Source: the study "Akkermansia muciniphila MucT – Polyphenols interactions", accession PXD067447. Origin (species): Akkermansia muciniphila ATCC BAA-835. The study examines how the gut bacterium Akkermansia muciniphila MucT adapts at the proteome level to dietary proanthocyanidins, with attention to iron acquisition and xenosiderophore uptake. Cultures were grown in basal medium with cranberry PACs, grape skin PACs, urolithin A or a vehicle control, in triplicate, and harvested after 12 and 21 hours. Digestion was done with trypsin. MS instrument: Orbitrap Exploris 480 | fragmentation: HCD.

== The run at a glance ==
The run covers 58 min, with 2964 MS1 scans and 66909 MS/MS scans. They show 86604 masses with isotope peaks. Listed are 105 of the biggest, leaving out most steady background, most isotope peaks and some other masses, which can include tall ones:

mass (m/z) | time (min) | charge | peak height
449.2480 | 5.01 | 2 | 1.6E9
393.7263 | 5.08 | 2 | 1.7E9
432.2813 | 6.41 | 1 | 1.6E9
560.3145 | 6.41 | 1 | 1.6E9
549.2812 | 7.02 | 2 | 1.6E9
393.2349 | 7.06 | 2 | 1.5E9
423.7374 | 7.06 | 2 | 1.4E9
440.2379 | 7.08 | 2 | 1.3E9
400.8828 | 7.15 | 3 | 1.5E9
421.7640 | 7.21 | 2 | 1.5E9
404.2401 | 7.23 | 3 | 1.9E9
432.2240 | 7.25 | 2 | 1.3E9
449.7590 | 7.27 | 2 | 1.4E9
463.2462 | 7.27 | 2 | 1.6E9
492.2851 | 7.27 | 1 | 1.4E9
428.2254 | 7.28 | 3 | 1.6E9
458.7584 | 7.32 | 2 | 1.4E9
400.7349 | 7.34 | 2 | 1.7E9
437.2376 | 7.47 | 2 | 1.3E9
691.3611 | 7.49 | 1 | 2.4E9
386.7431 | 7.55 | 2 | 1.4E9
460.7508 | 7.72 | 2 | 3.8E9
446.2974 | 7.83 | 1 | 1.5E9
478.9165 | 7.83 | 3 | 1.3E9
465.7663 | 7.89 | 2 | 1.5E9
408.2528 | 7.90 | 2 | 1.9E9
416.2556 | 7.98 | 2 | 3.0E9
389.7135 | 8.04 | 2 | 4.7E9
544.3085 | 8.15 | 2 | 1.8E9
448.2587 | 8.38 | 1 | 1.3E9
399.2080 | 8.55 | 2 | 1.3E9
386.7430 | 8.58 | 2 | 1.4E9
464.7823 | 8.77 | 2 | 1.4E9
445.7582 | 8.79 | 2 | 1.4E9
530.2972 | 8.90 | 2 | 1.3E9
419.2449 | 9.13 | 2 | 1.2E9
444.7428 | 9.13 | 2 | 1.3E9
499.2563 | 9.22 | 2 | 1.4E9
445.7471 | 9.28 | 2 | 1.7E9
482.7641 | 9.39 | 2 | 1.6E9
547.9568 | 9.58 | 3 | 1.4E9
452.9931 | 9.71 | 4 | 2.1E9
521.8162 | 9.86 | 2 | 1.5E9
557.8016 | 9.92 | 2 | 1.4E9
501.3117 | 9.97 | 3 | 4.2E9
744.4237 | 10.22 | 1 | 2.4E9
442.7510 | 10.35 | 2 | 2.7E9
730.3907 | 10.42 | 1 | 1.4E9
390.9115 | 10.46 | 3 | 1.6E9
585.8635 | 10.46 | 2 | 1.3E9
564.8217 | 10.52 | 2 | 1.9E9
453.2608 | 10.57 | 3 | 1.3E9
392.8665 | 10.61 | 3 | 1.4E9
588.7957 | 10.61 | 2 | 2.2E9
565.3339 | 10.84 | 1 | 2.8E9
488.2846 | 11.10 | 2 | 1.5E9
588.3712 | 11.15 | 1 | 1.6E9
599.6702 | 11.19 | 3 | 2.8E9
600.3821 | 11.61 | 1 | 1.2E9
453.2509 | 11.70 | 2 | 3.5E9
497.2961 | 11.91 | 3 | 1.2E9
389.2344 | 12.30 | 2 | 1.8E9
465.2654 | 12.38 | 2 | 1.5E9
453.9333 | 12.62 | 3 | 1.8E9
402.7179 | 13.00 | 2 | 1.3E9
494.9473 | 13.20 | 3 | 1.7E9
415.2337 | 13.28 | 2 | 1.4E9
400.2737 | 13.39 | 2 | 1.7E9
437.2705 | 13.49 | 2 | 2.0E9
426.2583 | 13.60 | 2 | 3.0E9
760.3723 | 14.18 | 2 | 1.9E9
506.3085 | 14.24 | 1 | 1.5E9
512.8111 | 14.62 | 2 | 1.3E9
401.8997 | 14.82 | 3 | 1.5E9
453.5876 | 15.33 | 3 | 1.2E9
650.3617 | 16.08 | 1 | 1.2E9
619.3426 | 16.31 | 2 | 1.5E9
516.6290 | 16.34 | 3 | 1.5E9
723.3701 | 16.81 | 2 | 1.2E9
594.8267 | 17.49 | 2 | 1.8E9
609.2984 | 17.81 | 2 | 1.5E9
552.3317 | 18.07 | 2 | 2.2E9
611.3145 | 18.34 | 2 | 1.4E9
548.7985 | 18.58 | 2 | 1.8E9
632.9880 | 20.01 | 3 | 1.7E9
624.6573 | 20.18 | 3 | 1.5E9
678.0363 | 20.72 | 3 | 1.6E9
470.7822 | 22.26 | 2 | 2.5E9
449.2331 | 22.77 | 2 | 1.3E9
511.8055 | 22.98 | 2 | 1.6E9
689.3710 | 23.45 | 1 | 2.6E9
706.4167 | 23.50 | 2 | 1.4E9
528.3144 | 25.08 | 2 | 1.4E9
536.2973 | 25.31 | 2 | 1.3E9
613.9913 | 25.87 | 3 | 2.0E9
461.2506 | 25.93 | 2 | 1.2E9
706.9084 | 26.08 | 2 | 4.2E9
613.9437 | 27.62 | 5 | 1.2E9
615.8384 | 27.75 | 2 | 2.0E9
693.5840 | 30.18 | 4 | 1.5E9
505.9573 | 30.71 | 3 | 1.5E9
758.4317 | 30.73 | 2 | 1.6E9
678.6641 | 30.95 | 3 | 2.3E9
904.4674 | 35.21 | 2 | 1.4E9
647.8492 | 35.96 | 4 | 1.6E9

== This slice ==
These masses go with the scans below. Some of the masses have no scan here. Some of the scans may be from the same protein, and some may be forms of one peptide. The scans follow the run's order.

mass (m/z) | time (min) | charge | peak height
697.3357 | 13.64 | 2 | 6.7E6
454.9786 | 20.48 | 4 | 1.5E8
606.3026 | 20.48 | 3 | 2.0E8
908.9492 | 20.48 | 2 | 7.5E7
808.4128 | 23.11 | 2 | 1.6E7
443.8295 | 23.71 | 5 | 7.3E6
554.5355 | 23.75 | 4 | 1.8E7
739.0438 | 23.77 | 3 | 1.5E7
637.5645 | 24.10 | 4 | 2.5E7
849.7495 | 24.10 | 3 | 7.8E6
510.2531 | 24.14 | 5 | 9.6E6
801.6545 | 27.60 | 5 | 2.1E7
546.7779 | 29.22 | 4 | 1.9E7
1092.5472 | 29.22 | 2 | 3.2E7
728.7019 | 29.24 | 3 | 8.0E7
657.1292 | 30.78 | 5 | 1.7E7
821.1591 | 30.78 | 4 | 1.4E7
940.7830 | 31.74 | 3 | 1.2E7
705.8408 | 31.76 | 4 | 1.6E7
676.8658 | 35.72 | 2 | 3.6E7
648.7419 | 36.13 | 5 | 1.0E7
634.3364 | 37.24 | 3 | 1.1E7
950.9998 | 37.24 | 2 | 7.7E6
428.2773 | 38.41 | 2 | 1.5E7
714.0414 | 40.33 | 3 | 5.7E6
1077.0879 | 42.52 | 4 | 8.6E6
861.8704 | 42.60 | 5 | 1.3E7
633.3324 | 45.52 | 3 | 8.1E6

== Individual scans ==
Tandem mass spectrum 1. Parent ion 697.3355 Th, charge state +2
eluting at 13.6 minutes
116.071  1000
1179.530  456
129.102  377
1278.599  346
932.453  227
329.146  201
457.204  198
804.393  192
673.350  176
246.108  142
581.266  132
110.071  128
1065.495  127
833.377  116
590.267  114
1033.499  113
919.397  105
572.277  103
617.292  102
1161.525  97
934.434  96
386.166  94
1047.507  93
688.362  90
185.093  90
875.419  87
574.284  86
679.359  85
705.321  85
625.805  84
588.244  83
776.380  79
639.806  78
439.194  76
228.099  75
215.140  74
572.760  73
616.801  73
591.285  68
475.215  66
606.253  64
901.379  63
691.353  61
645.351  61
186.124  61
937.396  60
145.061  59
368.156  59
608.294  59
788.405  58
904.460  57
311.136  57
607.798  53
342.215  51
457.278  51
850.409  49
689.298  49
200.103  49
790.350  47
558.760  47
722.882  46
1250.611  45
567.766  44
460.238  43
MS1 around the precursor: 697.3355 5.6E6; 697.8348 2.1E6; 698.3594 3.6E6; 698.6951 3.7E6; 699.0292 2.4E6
Ions assigned:
ion	m/z
y1 +P	116.071
y2 +V	215.140
y4 +KN	457.278
y7 +TTE	788.405
y8++ +M	460.238
y10 +GA	1047.507
b2 +SG	145.061
b3 +T	246.108
b6 +TGA	475.215
b7 +M	606.253
b10 +TTE	937.396
b11 +K	1065.495
b12 +N	1179.530
b12++	590.267
b13 +V	1278.599
b13++	639.806
y12-NH3++	616.801
b3-H2O	228.099
b4-H2O	329.146
b5-H2O	386.166
b6-H2O	457.204
b7-H2O	588.244
b8-H2O	689.298
b9-H2O	790.350
b10-H2O	919.397
b12-H2O	1161.525
b12-H2O++	581.266
a13	1250.611
int. KNV	342.215
Top candidate: SGTTGAMTTEKNVP - near certain
Source protein: Lipoprotein (Amuc_0481, B2UNU9)

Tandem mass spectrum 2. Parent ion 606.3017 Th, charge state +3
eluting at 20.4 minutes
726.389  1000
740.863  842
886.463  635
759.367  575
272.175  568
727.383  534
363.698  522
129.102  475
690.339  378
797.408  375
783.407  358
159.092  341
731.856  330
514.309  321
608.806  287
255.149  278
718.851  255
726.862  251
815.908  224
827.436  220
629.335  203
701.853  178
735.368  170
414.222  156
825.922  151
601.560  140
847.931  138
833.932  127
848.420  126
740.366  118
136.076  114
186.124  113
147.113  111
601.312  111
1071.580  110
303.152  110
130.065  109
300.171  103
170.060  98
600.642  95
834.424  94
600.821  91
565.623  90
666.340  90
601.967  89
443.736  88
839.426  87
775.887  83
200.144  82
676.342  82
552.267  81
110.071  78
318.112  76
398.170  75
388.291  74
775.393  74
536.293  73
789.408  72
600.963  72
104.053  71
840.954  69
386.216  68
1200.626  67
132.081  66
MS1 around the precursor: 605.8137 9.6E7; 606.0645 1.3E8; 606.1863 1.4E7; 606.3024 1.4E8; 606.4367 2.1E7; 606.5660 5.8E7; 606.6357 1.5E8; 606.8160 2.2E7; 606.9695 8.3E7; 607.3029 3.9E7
Ions assigned:
ion	m/z
y1 +K	147.113
y3 +LK	388.291
y7	789.408
y8 +P	886.463
y8++	443.736
y10 +GK	1071.580
y10++	536.293
y11 +E	1200.626
y11++	600.821
y12++ +M	666.340
y13++ +A	701.853
y14++ +D	759.367
y15++ +L	815.908
b2 +WL	300.171
y1-H2O	129.102
y5-NH3	601.312
a2	272.175
int. DAM	318.112
immonium M	104.053
immonium W	159.092
Top candidate: WLDAMEGKPGNDDLKK - near certain
Source protein: PA14 domain-containing protein (Amuc_1246, B2URI6)
Further peaks fit a co-eluting peptide: SRNPEAYRELYTITPDKNPR (4+, m/z 605.81): y3 386.216, y4 514.309, y5 629.335, y6 726.389, y7 827.436

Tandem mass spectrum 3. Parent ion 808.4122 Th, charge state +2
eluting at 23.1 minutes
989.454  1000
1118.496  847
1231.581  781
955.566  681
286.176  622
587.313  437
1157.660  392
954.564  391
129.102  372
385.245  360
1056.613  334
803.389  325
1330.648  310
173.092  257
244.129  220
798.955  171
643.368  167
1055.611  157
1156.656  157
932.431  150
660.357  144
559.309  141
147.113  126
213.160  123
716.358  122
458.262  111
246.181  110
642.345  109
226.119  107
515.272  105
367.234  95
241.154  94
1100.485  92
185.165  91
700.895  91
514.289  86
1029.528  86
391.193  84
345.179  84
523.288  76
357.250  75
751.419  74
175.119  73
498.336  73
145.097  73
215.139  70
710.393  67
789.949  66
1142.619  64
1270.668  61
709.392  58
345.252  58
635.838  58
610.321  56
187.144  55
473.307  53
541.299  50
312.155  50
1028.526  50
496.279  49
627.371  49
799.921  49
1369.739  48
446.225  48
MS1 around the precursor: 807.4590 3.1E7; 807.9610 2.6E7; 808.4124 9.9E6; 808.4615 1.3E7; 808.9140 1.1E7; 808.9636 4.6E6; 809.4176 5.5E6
Ions assigned:
ion	m/z
y1 +R	175.119
y3 +SE	391.193
y5 +PV	587.313
y6 +E	716.358
y7 +S	803.389
y8 +E	932.431
y9 +G	989.454
y10 +E	1118.496
y11 +L	1231.581
y12 +V	1330.648
b2 +TA	173.092
b3 +I	286.176
b4 +V	385.245
b6 +LE	627.371
y10-H2O	1100.485
b4-H2O	367.234
a2	145.097
a4	357.250
int. IV-CO	185.165
int. IV	213.160
Top candidate: TAIVLEGESEPVSER - near certain
Source protein: Lipoprotein (Amuc_0481, B2UNU9)
Further peaks fit a co-eluting peptide: LTDKTTPAEALQVVK (2+, m/z 807.46): y1 147.113, b2 215.139, y2 246.181, y3 345.252, b4 458.262, y4 473.307, b5 559.309, b6 660.357, y9 954.564, b10 1028.526, y10 1055.611, y11 1156.656

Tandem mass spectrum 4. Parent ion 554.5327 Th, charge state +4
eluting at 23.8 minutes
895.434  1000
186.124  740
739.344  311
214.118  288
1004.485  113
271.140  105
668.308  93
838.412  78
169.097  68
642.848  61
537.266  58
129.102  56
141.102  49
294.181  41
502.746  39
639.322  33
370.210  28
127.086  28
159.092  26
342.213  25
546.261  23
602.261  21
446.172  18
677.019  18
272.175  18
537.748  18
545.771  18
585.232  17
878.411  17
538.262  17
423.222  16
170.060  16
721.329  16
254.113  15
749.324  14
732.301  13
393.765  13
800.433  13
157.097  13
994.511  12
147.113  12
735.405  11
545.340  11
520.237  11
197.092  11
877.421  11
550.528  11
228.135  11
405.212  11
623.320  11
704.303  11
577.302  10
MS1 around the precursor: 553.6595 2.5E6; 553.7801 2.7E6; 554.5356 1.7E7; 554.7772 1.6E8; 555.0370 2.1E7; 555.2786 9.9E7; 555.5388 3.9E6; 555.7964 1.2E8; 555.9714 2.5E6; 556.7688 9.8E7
Against scan 2, the neutral mass is about 398.22 Da heavier. Moved by the same mass, divided by the ion's charge: that scan's y1 to 545.340 (y4 here), y8++ to 642.848 (y11++ here), y10++ to 735.405 (y13++ here).
Ions assigned:
ion	m/z
y4	545.340
y6++ +LK	393.765
y11++	642.848
y13++ +GK	735.405
y15+++ +ME	577.302
y17+++ +DA	639.322
y18+++ +L	677.019
a2	272.175
immonium W	159.092
Top candidate: WLDAMEGKPGNDDLKKELR - very likely
Source protein: PA14 domain-containing protein (Amuc_1246, B2URI6)
Further peaks fit a co-eluting peptide: NVGVAMNEFK (2+, m/z 554.78): y1 147.113, b2 214.118, b3 271.140, y2 294.181, b4 370.210, y3 423.222, y4 537.266, y5 668.308, y6 739.344, y7 838.412, y8 895.434

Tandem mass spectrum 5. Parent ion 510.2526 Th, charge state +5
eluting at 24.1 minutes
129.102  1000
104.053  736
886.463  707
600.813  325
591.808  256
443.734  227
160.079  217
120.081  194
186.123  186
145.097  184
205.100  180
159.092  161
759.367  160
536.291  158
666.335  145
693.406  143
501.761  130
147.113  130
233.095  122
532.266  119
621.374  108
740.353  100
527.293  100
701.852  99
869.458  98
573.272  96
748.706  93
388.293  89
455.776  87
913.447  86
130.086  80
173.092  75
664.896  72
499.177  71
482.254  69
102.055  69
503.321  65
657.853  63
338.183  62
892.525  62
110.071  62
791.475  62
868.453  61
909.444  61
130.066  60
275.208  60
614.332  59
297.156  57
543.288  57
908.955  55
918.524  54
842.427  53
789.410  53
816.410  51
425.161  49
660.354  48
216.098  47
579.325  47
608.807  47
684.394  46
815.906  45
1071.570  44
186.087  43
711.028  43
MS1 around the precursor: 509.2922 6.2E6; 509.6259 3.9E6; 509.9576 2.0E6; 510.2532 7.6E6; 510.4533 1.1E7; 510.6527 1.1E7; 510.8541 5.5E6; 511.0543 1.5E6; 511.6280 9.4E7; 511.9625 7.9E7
Compared with scan 2, the neutral mass is about 730.34 Da heavier. The peaks in common include that scan's y8++, y10, y10++, y11++, y12++, y13++, y14++ and y15++.
Ions assigned:
ion	m/z
y1 +K	147.113
y2 +K	275.208
y3 +L	388.293
y4 +D	503.321
y7 +GND	789.410
y8 +P	886.463
y8++	443.734
y10 +GK	1071.570
y10++	536.291
y11++ +E	600.813
y12++ +M	666.335
y13++ +A	701.852
y14++ +D	759.367
y15++ +L	815.906
y16++ +W	908.955
y20+++	748.706
b2 +MT	233.095
b10++	573.272
y1-H2O	129.102
y1-NH3	130.086
y8-H2O	868.453
y10-H2O++	527.293
y11-H2O++	591.808
a2	205.100
int. TA-CO	145.097
int. TA	173.092
int. AN	186.087
int. GK	186.123
int. PGNDD	499.177
int. KWLD	543.288
immonium E	102.055
immonium M	104.053
immonium W	159.092
y15++ isotope	816.410
Top candidate: MTANNAKWLDAMEGKPGNDDLKK - near certain
Source protein: PA14 domain-containing protein (Amuc_1246, B2URI6)

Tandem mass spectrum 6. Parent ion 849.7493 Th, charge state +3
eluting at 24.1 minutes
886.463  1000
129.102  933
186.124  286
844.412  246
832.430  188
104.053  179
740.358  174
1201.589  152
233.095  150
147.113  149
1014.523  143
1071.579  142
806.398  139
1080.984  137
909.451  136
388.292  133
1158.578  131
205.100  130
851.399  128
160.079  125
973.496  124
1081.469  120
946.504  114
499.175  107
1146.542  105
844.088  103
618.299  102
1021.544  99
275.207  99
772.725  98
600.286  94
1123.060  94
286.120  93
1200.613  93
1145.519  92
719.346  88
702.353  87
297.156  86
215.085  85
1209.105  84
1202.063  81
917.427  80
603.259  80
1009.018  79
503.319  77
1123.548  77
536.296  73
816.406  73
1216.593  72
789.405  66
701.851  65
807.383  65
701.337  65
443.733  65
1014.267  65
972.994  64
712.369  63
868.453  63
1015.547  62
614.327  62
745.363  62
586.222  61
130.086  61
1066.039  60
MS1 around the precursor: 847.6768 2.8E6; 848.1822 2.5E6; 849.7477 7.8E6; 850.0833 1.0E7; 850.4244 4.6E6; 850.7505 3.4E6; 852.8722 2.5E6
Same neutral mass as scan 5, in a different charge state and at about the same time. Shared peaks include scan 5's y3, y4, y7, y8, y8++, y10, y10++ and y13++.
Ions assigned:
ion	m/z
y1 +K	147.113
y2 +K	275.207
y3 +L	388.292
y4 +D	503.319
y7 +GND	789.405
y8 +P	886.463
y8++	443.733
y10 +GK	1071.579
y10++	536.296
y11 +E	1200.613
y13++ +AM	701.851
y17++	972.994
b2 +MT	233.095
b6	603.259
b8 +KW	917.427
y1-H2O	129.102
y1-NH3	130.086
y8-H2O	868.453
b2-H2O	215.085
b3-H2O	286.120
b6-NH3	586.222
b11-NH3++	600.286
a2	205.100
int. GK	186.124
int. PGNDD	499.175
immonium M	104.053
y13++ isotope	702.353
y17++ isotope	973.496
Top candidate: MTANNAKWLDAMEGKPGNDDLKK - near certain
Source protein: PA14 domain-containing protein (Amuc_1246, B2URI6)

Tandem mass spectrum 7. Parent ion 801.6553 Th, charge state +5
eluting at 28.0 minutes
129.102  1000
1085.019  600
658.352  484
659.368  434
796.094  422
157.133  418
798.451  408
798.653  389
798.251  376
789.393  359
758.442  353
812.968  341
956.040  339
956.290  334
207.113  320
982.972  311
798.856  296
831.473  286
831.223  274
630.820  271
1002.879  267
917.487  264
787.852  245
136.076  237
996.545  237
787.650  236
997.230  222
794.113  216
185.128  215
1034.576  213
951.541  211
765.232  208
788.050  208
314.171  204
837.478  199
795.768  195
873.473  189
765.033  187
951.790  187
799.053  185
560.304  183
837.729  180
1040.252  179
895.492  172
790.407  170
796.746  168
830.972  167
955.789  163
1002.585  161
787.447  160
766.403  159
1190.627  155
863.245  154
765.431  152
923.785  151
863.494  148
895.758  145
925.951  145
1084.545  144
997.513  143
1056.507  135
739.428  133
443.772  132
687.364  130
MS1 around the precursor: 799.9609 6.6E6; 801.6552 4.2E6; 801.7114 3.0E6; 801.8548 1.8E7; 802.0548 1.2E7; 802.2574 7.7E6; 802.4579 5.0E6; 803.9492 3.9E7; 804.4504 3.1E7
Ions assigned: no ion series assigned
Top candidate: none found

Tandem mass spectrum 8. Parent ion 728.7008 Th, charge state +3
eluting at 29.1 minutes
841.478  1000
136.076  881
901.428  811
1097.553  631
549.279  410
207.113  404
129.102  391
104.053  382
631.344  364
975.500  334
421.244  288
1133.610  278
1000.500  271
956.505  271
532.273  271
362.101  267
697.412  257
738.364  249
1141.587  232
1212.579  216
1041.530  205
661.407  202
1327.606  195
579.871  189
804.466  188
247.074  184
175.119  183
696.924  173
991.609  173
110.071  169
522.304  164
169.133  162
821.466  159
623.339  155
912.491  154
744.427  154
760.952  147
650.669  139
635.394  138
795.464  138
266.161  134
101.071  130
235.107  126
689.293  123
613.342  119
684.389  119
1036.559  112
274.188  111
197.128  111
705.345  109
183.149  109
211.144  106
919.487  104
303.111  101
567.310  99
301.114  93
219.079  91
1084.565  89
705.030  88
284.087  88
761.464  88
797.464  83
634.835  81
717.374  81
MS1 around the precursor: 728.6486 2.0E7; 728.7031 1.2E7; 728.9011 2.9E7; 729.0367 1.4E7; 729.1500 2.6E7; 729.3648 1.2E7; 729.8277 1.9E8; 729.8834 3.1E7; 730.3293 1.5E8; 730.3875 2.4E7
Ions assigned:
ion	m/z
y1 +R	175.119
y4 +AIY	522.304
y6 +WL	821.466
y8 +SQ	1036.559
y9 +P	1133.610
y9++	567.310
y16++	975.500
y16+++	650.669
b2 +AY	235.107
a2	207.113
immonium Q	101.071
immonium Y	136.076
Top candidate: AYGC(pam)DDKVKPSQWLAIYR - long shot
Source protein: PA14 domain-containing protein (Amuc_1246, B2URI6), if the peptide is right

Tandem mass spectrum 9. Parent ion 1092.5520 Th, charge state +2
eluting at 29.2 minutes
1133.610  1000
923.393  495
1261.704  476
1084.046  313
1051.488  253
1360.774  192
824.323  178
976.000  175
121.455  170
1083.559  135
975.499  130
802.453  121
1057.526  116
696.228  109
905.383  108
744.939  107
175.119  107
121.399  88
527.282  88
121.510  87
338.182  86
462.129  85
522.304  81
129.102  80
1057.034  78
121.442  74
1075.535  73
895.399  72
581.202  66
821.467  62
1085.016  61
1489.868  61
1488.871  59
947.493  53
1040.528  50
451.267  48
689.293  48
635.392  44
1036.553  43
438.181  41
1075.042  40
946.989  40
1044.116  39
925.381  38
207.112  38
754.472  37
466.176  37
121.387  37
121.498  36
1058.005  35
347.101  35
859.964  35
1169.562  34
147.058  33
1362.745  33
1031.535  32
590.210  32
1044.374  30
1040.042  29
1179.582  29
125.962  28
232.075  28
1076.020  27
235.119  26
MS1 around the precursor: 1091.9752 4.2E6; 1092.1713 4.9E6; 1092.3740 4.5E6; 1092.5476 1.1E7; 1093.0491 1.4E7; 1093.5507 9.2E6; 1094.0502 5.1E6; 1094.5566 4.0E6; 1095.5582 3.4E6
Ions assigned:
ion	m/z
y1 +R	175.119
y2 +Y	338.182
y3 +I	451.267
y4 +A	522.304
y5 +L	635.392
y6 +W	821.467
y8 +SQ	1036.553
y9 +P	1133.610
y10 +K	1261.704
y11 +V	1360.774
y12 +K	1488.871
y12++	744.939
y13++ +D	802.453
y14++ +D	859.964
y15++ +C(pam)	946.989
y16++ +G	975.499
y17++ +Y	1057.034
b4	466.176
b5 +D	581.202
b6 +D	696.228
b7 +K	824.323
b8 +V	923.393
b9 +K	1051.488
b8-H2O	905.383
a2	207.112
a4	438.181
a8	895.399
precursor-NH3++	1084.046
int. GC(pam)	232.075
int. GC(pam)D	347.101
int. GC(pam)DD	462.129
y15++ isotope	947.493
y16++ isotope	976.000
y17++ isotope	1057.526
y12 isotope	1489.868
Top candidate: AYGC(pam)DDKVKPSQWLAIYR - very likely
Source protein: PA14 domain-containing protein (Amuc_1246, B2URI6)

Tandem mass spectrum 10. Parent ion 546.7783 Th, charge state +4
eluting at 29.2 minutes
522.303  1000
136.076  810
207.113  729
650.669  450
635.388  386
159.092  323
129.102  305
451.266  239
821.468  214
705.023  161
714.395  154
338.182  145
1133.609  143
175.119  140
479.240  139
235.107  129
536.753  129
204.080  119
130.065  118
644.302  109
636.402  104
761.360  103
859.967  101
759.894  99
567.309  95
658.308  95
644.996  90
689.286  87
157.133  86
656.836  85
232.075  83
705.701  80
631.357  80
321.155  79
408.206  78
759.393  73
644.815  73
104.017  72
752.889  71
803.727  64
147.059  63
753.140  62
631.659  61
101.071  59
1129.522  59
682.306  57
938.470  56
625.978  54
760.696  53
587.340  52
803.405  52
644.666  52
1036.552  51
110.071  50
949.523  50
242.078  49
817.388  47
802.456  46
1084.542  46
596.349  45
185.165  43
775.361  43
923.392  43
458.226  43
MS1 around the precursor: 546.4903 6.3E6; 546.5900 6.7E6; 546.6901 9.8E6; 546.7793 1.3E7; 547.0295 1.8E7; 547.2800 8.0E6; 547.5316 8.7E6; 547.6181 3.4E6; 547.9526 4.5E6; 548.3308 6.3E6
The same neutral mass as scan 9, at another charge and at about the same time. Recurring here: scan 9's y3, y4, y5, y6, y8, y9, y13++ and y14++.
Ions assigned:
ion	m/z
y1 +R	175.119
y2 +Y	338.182
y3 +I	451.266
y4 +A	522.303
y5 +L	635.388
y6 +W	821.468
y7 +Q	949.523
y8 +S	1036.552
y9 +P	1133.609
y9++	567.309
y10++ +K	631.357
y13++ +DKV	802.456
y14++ +D	859.967
y15+++ +C(pam)	631.659
y16+++ +G	650.669
y17+++ +Y	705.023
b2 +AY	235.107
b8	923.392
b13++	775.361
y2-NH3	321.155
y15-NH3++	938.470
a2	207.113
int. GC(pam)-CO	204.080
int. GC(pam)	232.075
int. DDKV	458.226
immonium Q	101.071
immonium Y	136.076
immonium W	159.092
Top candidate: AYGC(pam)DDKVKPSQWLAIYR - very likely
Source protein: PA14 domain-containing protein (Amuc_1246, B2URI6)

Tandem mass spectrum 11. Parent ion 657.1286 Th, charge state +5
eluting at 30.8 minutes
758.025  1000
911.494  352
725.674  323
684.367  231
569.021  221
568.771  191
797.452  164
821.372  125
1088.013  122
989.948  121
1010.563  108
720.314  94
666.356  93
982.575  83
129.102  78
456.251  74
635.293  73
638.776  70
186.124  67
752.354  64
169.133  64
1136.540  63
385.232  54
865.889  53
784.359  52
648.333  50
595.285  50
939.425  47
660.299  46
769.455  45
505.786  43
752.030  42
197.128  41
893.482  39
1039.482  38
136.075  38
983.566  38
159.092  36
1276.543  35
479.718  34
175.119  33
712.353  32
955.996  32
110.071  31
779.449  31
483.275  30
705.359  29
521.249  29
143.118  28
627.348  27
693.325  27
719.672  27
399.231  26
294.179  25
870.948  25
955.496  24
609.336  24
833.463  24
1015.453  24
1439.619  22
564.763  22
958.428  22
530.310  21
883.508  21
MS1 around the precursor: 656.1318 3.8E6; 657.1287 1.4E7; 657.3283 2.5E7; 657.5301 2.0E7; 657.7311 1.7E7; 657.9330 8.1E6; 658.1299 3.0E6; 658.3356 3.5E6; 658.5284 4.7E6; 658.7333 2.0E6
Ions assigned:
ion	m/z
y1 +R	175.119
y4 +NTM	521.249
y5 +N	635.293
y6 +W	821.372
y7 +H	958.428
y7++	479.718
y8 +G	1015.453
y11 +SSS	1276.543
y11++	638.776
y12 +Y	1439.619
y12++	720.314
y13++ +K	784.359
y14++ +Y	865.889
y15++ +F	939.425
y16++ +T	989.948
y16+++	660.299
y17++ +V	1039.482
y17+++	693.325
y18++ +P	1088.013
y18+++	725.674
y19++ +P	1136.540
y19+++	758.025
b3 +ELR	399.231
b5 +EV	627.348
b6 +G	684.367
b7 +I	797.452
b8 +N	911.494
b8++	456.251
b9 +V	1010.563
b9++	505.786
b5-H2O	609.336
b6-H2O	666.356
b7-H2O	779.449
b8-H2O	893.482
a7	769.455
a9	982.575
int. VP-CO	169.133
int. VP	197.128
int. VPP	294.179
int. PPVTFY	705.359
immonium H	110.071
immonium Y	136.075
immonium W	159.092
Top candidate: ELREVGINVPPVTFYKYSSSGHWNNTMR - near certain
Source protein: PA14 domain-containing protein (Amuc_1246, B2URI6)

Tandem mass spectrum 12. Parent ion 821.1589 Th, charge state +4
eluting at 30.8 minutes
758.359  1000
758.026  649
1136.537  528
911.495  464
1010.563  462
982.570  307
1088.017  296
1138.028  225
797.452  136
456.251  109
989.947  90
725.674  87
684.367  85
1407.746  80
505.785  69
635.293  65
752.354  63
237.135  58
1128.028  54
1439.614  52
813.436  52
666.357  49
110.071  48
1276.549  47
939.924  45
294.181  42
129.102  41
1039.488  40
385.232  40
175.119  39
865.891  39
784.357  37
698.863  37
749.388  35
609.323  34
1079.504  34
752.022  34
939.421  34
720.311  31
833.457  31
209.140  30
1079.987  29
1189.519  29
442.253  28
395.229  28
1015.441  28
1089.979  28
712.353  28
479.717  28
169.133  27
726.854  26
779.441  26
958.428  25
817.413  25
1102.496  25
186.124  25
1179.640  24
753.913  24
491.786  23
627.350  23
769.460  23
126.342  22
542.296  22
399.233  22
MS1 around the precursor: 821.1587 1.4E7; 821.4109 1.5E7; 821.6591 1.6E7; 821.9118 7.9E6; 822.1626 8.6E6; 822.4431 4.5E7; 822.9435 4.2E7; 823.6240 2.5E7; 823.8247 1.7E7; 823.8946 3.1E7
The same neutral mass as scan 11, at another charge and at about the same time. Shared peaks include scan 11's y14++, y15++, y16++, y17++, y18++, y18+++, y19++ and y19+++.
Ions assigned:
ion	m/z
y1 +R	175.119
y5	635.293
y7 +HW	958.428
y7++	479.717
y10 +SSG	1189.519
y11 +S	1276.549
y12 +Y	1439.614
y12++	720.311
y13++ +K	784.357
y14++ +Y	865.891
y15++ +F	939.421
y16++ +T	989.947
y17++ +V	1039.488
y18++ +P	1088.017
y18+++	725.674
y19++ +P	1136.537
y19+++	758.026
b3 +ELR	399.233
b5 +EV	627.350
b6 +G	684.367
b7 +I	797.452
b8 +N	911.495
b8++	456.251
b9 +V	1010.563
b9++	505.785
y18-NH3++	1079.504
y19-NH3++	1128.028
b6-H2O	666.357
b7-H2O	779.441
a7	769.460
a9	982.570
int. VPP	294.181
int. PPVT	395.229
int. PPVTF	542.296
immonium H	110.071
y19+++ isotope	758.359
y15++ isotope	939.924
Top candidate: ELREVGINVPPVTFYKYSSSGHWNNTMR - near certain
Source protein: PA14 domain-containing protein (Amuc_1246, B2URI6)

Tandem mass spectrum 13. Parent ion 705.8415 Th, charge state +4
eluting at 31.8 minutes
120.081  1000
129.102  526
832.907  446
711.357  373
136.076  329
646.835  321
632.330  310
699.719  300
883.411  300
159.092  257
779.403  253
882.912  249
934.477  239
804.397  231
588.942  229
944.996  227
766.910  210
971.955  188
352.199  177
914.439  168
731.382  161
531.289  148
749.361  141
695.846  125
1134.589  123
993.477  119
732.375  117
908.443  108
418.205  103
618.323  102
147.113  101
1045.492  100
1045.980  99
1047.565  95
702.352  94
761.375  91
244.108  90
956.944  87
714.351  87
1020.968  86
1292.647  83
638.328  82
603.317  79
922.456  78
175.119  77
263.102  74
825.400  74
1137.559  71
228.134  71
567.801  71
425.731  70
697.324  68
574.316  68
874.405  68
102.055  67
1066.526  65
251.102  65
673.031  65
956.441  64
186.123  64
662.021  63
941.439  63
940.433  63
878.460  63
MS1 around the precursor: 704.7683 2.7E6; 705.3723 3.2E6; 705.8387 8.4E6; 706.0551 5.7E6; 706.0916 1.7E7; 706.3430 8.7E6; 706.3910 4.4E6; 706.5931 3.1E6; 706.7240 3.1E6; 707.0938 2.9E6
Ions assigned:
ion	m/z
y1 +K	147.113
y6	618.323
y7 +M	749.361
y9 +GK	934.477
y10 +L	1047.565
y11 +S	1134.589
y11++	567.801
y12++ +A	603.317
y13 +S	1292.647
y13++	646.835
y14++ +E	711.357
y15++ +W	804.397
y16++ +G	832.907
y17++ +Y	914.439
y18++ +D	971.955
y19++ +F	1045.492
y19+++	697.324
b6	731.382
b7 +F	878.460
b8 +D	993.477
y1-H2O	129.102
y13-NH3++	638.328
y14-H2O++	702.352
b2-H2O	244.108
b6-NH3	714.351
int. GK	186.123
int. FD	263.102
immonium E	102.055
immonium F	120.081
immonium Y	136.076
immonium W	159.092
Top candidate: FNKQNVFDYGWESASLGKMTANNAK - near certain
Source protein: PA14 domain-containing protein (Amuc_1246, B2URI6)

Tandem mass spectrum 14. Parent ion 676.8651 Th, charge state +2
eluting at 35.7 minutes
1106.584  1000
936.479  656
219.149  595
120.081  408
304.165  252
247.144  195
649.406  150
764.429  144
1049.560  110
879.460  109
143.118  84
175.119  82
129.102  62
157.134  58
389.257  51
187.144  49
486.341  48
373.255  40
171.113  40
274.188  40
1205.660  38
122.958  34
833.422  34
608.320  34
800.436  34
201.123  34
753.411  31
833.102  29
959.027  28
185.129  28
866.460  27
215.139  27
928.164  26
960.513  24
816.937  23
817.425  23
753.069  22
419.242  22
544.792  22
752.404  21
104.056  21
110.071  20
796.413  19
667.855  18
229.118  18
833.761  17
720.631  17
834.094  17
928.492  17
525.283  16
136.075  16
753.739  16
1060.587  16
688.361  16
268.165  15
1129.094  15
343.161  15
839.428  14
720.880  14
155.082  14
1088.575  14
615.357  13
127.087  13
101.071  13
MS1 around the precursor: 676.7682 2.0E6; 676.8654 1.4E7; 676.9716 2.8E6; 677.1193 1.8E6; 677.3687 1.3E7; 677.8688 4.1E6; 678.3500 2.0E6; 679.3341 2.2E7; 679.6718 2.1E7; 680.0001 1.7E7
Ions assigned:
ion	m/z
y1 +R	175.119
y2 +V	274.188
y3 +V	373.255
y4 +L	486.341
y5 +Y	649.406
y6 +D	764.429
y7 +D	879.460
y8 +G	936.479
y9 +L	1049.560
y9++	525.283
y10 +G	1106.584
y11 +V	1205.660
b2 +FV	247.144
b3 +G	304.165
y10-H2O	1088.575
y10-H2O++	544.792
a2	219.149
precursor-H2O++	667.855
int. GL-CO	143.118
int. GL	171.113
int. GLGD	343.161
immonium F	120.081
immonium Y	136.075
Top candidate: FVGLGDDYLVVR - near certain
Source protein: PA14 domain-containing protein (Amuc_1246, B2URI6)

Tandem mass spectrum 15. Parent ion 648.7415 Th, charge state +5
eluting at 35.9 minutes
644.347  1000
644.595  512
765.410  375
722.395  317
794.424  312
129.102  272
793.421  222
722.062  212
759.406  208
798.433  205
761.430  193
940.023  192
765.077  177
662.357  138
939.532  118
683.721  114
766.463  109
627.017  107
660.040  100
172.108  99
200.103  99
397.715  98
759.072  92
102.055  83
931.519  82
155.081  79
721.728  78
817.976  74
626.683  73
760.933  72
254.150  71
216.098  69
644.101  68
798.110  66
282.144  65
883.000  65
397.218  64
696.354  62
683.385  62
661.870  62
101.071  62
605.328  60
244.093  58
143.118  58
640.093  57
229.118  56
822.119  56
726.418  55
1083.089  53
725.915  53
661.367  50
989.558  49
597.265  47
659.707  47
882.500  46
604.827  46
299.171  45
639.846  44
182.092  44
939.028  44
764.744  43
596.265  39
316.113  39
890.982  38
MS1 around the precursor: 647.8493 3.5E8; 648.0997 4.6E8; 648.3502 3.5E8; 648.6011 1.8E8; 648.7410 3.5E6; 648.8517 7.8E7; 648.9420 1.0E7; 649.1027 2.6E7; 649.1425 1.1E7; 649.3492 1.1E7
Ions assigned:
ion	m/z
y5	662.357
y6 +V	761.430
y8 +GI	931.519
b2 +TN	216.098
y1-H2O	129.102
y5-H2O	644.347
immonium E	102.055
Top candidate: TNYGVPKPDKNKEHVPFDEIGIVWESIK - toss-up
Source protein: PA14 domain-containing protein (Amuc_1246, B2URI6), if the peptide is right

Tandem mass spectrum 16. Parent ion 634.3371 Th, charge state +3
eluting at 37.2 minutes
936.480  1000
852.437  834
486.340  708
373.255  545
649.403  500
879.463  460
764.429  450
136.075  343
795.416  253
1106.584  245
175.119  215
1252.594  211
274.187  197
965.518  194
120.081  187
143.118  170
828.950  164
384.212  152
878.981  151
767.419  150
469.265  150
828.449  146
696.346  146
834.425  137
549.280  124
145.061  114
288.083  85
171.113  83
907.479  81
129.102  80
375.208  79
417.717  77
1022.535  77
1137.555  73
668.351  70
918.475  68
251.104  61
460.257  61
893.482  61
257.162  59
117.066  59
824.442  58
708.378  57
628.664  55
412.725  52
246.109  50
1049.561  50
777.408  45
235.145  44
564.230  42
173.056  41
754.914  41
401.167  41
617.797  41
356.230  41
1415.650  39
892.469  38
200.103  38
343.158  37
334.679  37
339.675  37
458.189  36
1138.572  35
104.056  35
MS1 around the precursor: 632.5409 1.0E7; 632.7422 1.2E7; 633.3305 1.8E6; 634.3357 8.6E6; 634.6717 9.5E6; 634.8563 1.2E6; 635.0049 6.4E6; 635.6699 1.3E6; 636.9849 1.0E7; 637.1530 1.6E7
Against scan 14, this peptide measures about 548.27 Da heavier. Recurring here: that scan's y3, y4, y5, y6, y7, y8, y9 and y10. Moved by the same mass: that scan's b2 to 795.416 (b7 here), b3 to 852.437 (b8 here).
Ions assigned:
ion	m/z
y1 +R	175.119
y2 +V	274.187
y3 +V	373.255
y4 +L	486.340
y5 +Y	649.403
y6 +D	764.429
y7 +D	879.463
y8 +G	936.480
y9 +L	1049.561
y10 +G	1106.584
y13++ +RFV	754.914
y14++ +F	828.449
y15++ +T	878.981
y16++ +G	907.479
b2 +SG	145.061
b3 +T	246.109
b5 +FR	549.280
b6 +F	696.346
b7 +V	795.416
b8 +G	852.437
b9 +L	965.518
b10 +G	1022.535
b12 +DD	1252.594
b13 +Y	1415.650
y2-NH3	257.162
y3-NH3	356.230
y8-H2O	918.475
y12-NH3++	668.351
b6-H2O++	339.675
b7-H2O	777.408
b8-H2O	834.425
b8-H2O++	417.717
b12-H2O++	617.797
a2	117.066
a7	767.419
a8	824.442
precursor-NH3+++	628.664
int. GL-CO	143.118
int. GL	171.113
int. GD	173.056
int. GDD	288.083
int. GLGD	343.158
int. LGDD	401.167
immonium F	120.081
immonium Y	136.075
y14++ isotope	828.950
Top candidate: SGTFRFVGLGDDYLVVR - near certain
Source protein: PA14 domain-containing protein (Amuc_1246, B2URI6)

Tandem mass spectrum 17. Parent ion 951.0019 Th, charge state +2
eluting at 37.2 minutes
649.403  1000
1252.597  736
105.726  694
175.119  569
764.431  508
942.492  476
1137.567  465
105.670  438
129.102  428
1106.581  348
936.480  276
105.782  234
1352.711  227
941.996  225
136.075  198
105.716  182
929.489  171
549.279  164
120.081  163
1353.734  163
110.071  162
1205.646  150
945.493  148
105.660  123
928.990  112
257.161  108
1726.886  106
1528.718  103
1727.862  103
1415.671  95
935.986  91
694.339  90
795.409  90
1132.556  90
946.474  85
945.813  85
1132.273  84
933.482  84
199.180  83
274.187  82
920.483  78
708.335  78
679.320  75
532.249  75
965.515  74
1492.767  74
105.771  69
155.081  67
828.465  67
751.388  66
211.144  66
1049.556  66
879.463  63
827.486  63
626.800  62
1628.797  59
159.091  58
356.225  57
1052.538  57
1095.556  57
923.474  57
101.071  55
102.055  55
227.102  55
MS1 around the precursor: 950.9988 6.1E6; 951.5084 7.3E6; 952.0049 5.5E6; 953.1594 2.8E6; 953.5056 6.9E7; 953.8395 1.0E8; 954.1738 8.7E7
The same neutral mass as scan 16, in a different charge state and at about the same time. Shared peaks include scan 16's y1, y2, y5, y6, y7, y8, y9 and y10.
Ions assigned:
ion	m/z
y1 +R	175.119
y2 +V	274.187
y5 +YLV	649.403
y6 +D	764.431
y7 +D	879.463
y8 +G	936.480
y9 +L	1049.556
y10 +G	1106.581
y11 +V	1205.646
y12 +F	1352.711
b5	549.279
b7 +FV	795.409
b9 +GL	965.515
b11 +GD	1137.567
b12 +D	1252.597
b12++	626.800
b13 +Y	1415.671
b13++	708.335
b14 +L	1528.718
b16 +VV	1726.886
y2-NH3	257.161
y3-NH3	356.225
b5-NH3	532.249
b6-NH3	679.320
precursor-H2O++	941.996
precursor-NH3++	942.492
immonium F	120.081
immonium Y	136.075
Top candidate: SGTFRFVGLGDDYLVVR - near certain
Source protein: PA14 domain-containing protein (Amuc_1246, B2URI6)

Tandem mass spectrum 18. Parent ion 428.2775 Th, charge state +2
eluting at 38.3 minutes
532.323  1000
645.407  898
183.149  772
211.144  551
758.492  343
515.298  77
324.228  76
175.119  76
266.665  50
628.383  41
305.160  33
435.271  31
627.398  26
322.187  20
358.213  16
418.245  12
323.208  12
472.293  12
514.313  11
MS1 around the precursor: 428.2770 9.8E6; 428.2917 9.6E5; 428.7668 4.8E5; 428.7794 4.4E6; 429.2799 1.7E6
Ions assigned:
ion	m/z
y1 +R	175.119
y2 +F	322.187
y3 +L	435.271
y4 +P	532.323
y4++	266.665
y5 +I	645.407
y5++	323.208
y6 +L	758.492
b2 +PL	211.144
b3 +I	324.228
y2-NH3	305.160
y3-NH3	418.245
y4-H2O	514.313
y4-NH3	515.298
y5-NH3	628.383
a2	183.149
int. PLF	358.213
Top candidate: PLIPLFR - likely; alternatively PILPLFR - long shot
Source protein: PA14 domain-containing protein (Amuc_1246, B2URI6)

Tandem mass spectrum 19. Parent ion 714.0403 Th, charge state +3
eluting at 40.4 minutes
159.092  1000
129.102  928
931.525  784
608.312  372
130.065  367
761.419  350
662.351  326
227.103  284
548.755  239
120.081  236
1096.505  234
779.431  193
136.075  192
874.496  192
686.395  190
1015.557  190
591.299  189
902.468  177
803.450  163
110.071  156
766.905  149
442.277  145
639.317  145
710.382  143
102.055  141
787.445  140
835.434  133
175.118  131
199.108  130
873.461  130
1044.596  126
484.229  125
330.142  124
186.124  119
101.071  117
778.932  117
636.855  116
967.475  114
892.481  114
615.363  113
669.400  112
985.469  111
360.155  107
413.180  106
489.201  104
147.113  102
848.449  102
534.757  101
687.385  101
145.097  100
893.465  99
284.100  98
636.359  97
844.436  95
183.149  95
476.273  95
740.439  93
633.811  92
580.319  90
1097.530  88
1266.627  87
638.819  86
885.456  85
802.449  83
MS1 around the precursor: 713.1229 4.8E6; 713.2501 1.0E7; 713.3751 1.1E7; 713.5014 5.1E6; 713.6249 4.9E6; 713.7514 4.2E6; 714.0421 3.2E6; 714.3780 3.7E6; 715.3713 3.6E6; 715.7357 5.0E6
Ions assigned:
ion	m/z
y1 +K	147.113
y4 +ESI	476.273
y5 +W	662.351
y6 +V	761.419
y7 +I	874.496
y8 +G	931.525
y9 +I	1044.596
y13++	766.905
b5	608.312
b8 +PFD	967.475
b8++	484.229
b9 +E	1096.505
b9++	548.755
b11 +IG	1266.627
b11++	633.811
y1-H2O	129.102
b5-NH3	591.299
a5	580.319
int. PFD	360.155
int. PFDE	489.201
immonium E	102.055
immonium H	110.071
immonium F	120.081
immonium W	159.092
Top candidate: NKEHVPFDEIGIVWESIK - near certain
Source protein: PA14 domain-containing protein (Amuc_1246, B2URI6)

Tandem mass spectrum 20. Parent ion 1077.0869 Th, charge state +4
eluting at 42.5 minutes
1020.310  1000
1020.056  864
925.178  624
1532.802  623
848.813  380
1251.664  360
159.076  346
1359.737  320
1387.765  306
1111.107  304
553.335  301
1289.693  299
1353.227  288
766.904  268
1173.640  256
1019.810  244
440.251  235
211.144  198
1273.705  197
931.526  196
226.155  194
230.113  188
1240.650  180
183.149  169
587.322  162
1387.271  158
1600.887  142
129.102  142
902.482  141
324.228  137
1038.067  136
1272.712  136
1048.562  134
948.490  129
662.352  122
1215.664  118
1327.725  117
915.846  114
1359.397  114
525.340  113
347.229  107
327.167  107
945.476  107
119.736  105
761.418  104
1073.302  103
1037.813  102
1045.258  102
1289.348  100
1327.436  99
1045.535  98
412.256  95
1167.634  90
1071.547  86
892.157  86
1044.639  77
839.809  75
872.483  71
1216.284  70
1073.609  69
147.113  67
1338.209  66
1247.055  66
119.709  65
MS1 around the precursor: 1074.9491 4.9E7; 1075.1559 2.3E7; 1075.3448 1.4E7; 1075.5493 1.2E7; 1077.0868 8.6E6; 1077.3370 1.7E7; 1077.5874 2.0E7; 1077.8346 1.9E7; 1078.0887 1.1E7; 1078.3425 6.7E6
Against scan 19, the neutral mass is about 2165.22 Da heavier. Recurring here: scan 19's y1, y5, y6, y8 and y13++.
Ions assigned:
ion	m/z
y1 +K	147.113
y3 +SI	347.229
y5 +WE	662.352
y6 +V	761.418
y8 +GI	931.526
y13	1532.802
y13++	766.904
y21++	1240.650
y23++ +PK	1353.227
y23+++	902.482
y32+++	1251.664
y35+++ +PIL	1359.397
y35++++	1019.810
b2 +TG	159.076
b3 +A	230.113
b4 +P	327.167
b5 +I	440.251
b6 +L	553.335
b15	1600.887
b24+++	892.157
b25++ +V	1387.271
b25+++	925.178
y1-H2O	129.102
a5	412.256
a6	525.340
int. PI-CO	183.149
int. PI	211.144
int. PK	226.155
int. PIL	324.228
y35++++ isotope	1020.056
y35++++ 2nd isotope	1020.310
y35+++ isotope	1359.737
b25++ isotope	1387.765
Top candidate: TGAPILPLFRTNYGVPKPDKNKEHVPFDEIGIVWESIK - very likely
Source protein: PA14 domain-containing protein (Amuc_1246, B2URI6)

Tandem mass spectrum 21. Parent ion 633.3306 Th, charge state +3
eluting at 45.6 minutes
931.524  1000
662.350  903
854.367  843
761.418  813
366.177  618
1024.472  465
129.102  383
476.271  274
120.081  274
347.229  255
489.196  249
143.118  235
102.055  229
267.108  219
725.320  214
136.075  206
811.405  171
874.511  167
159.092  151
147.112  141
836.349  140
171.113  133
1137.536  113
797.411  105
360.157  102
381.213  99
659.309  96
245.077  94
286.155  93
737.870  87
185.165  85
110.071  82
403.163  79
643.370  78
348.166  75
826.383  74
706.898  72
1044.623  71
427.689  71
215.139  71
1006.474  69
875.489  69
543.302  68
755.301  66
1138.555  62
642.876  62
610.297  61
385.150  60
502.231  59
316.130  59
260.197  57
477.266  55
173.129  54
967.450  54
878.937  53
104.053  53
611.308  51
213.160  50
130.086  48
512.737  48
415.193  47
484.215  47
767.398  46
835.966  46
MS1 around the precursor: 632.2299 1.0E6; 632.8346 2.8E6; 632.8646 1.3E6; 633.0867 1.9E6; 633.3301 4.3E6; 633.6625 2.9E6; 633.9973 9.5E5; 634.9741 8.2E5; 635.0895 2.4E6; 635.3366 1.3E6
Relative to scan 19, the neutral mass is about 242.13 Da lighter. The peaks in common include that scan's y1, y4, y5, y6 and y8. Moved by the same mass, divided by the ion's charge: that scan's b5 to 366.177 (b3 here), b9 to 854.367 (b7 here), b9++ to 427.689 (b7++ here), b11++ to 512.737 (b9++ here).
Ions assigned:
ion	m/z
y1 +K	147.112
y2 +I	260.197
y3 +S	347.229
y4 +E	476.271
y5 +W	662.350
y6 +V	761.418
y6++	381.213
y8 +GI	931.524
b2 +EH	267.108
b3 +V	366.177
b5 +PF	610.297
b6 +D	725.320
b7 +E	854.367
b7++	427.689
b8 +I	967.450
b9 +G	1024.472
b9++	512.737
y1-H2O	129.102
y1-NH3	130.086
b3-H2O	348.166
b7-H2O	836.349
a1	102.055
int. IG-CO	143.118
int. IG	171.113
int. IV-CO	185.165
int. IV	213.160
int. DE	245.077
int. VW	286.155
int. WE	316.130
int. PFD	360.157
int. WES-H2O	385.150
int. WES	403.163
int. PFDE	489.196
int. VWES	502.231
immonium H	110.071
immonium F	120.081
immonium W	159.092
Top candidate: EHVPFDEIGIVWESIK - near certain
Source protein: PA14 domain-containing protein (Amuc_1246, B2URI6)

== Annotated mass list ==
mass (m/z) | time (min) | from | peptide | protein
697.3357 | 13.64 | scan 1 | SGTTGAMTTEKNVP | Lipoprotein (B2UNU9)
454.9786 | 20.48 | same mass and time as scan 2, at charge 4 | WLDAMEGKPGNDDLKK | PA14 domain-containing protein (B2URI6)
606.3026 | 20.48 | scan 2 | WLDAMEGKPGNDDLKK | PA14 domain-containing protein (B2URI6)
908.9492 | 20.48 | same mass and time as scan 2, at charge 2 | WLDAMEGKPGNDDLKK | PA14 domain-containing protein (B2URI6)
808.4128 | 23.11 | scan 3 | TAIVLEGESEPVSER | Lipoprotein (B2UNU9)
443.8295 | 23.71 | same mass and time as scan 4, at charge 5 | WLDAMEGKPGNDDLKKELR | PA14 domain-containing protein (B2URI6)
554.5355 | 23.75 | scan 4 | WLDAMEGKPGNDDLKKELR | PA14 domain-containing protein (B2URI6)
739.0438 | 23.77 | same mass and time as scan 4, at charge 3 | WLDAMEGKPGNDDLKKELR | PA14 domain-containing protein (B2URI6)
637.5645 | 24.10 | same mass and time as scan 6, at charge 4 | MTANNAKWLDAMEGKPGNDDLKK | PA14 domain-containing protein (B2URI6)
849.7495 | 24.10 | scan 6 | MTANNAKWLDAMEGKPGNDDLKK | PA14 domain-containing protein (B2URI6)
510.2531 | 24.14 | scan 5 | MTANNAKWLDAMEGKPGNDDLKK | PA14 domain-containing protein (B2URI6)
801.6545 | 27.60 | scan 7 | unlabelled | -
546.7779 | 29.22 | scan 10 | AYGC(pam)DDKVKPSQWLAIYR | PA14 domain-containing protein (B2URI6)
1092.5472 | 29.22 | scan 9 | AYGC(pam)DDKVKPSQWLAIYR | PA14 domain-containing protein (B2URI6)
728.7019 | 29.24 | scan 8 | AYGC(pam)DDKVKPSQWLAIYR (only a guess) | PA14 domain-containing protein (B2URI6), if the peptide is right
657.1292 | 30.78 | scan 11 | ELREVGINVPPVTFYKYSSSGHWNNTMR | PA14 domain-containing protein (B2URI6)
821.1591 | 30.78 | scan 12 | ELREVGINVPPVTFYKYSSSGHWNNTMR | PA14 domain-containing protein (B2URI6)
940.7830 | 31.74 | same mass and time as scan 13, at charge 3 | FNKQNVFDYGWESASLGKMTANNAK | PA14 domain-containing protein (B2URI6)
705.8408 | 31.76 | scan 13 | FNKQNVFDYGWESASLGKMTANNAK | PA14 domain-containing protein (B2URI6)
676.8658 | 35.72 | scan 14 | FVGLGDDYLVVR | PA14 domain-containing protein (B2URI6)
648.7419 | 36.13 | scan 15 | TNYGVPKPDKNKEHVPFDEIGIVWESIK (uncertain) | PA14 domain-containing protein (B2URI6), if the peptide is right
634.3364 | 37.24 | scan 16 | SGTFRFVGLGDDYLVVR | PA14 domain-containing protein (B2URI6)
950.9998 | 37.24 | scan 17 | SGTFRFVGLGDDYLVVR | PA14 domain-containing protein (B2URI6)
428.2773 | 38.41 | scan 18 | PLIPLFR (I or L uncertain) | PA14 domain-containing protein (B2URI6)
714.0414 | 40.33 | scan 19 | NKEHVPFDEIGIVWESIK | PA14 domain-containing protein (B2URI6)
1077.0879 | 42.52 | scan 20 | TGAPILPLFRTNYGVPKPDKNKEHVPFDEIGIVWESIK | PA14 domain-containing protein (B2URI6)
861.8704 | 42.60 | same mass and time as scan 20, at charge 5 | TGAPILPLFRTNYGVPKPDKNKEHVPFDEIGIVWESIK | PA14 domain-containing protein (B2URI6)
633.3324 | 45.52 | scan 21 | EHVPFDEIGIVWESIK | PA14 domain-containing protein (B2URI6)

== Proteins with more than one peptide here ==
- Scans 1 and 3: 2 peptides of Lipoprotein (Amuc_0481, B2UNU9). These scans cover residues 41-55 and 142-155 of its 155 residues.
- Scans 2, 4, 5, 6, 9, 10, 11, 12, 13, 14, 16, 17, 18, 19, 20 and 21: 12 peptides of PA14 domain-containing protein (Amuc_1246, B2URI6). These scans cover residues 218-235, 243-328 and 378-415 of its 415 residues. Scans 8 and 15 may belong here too.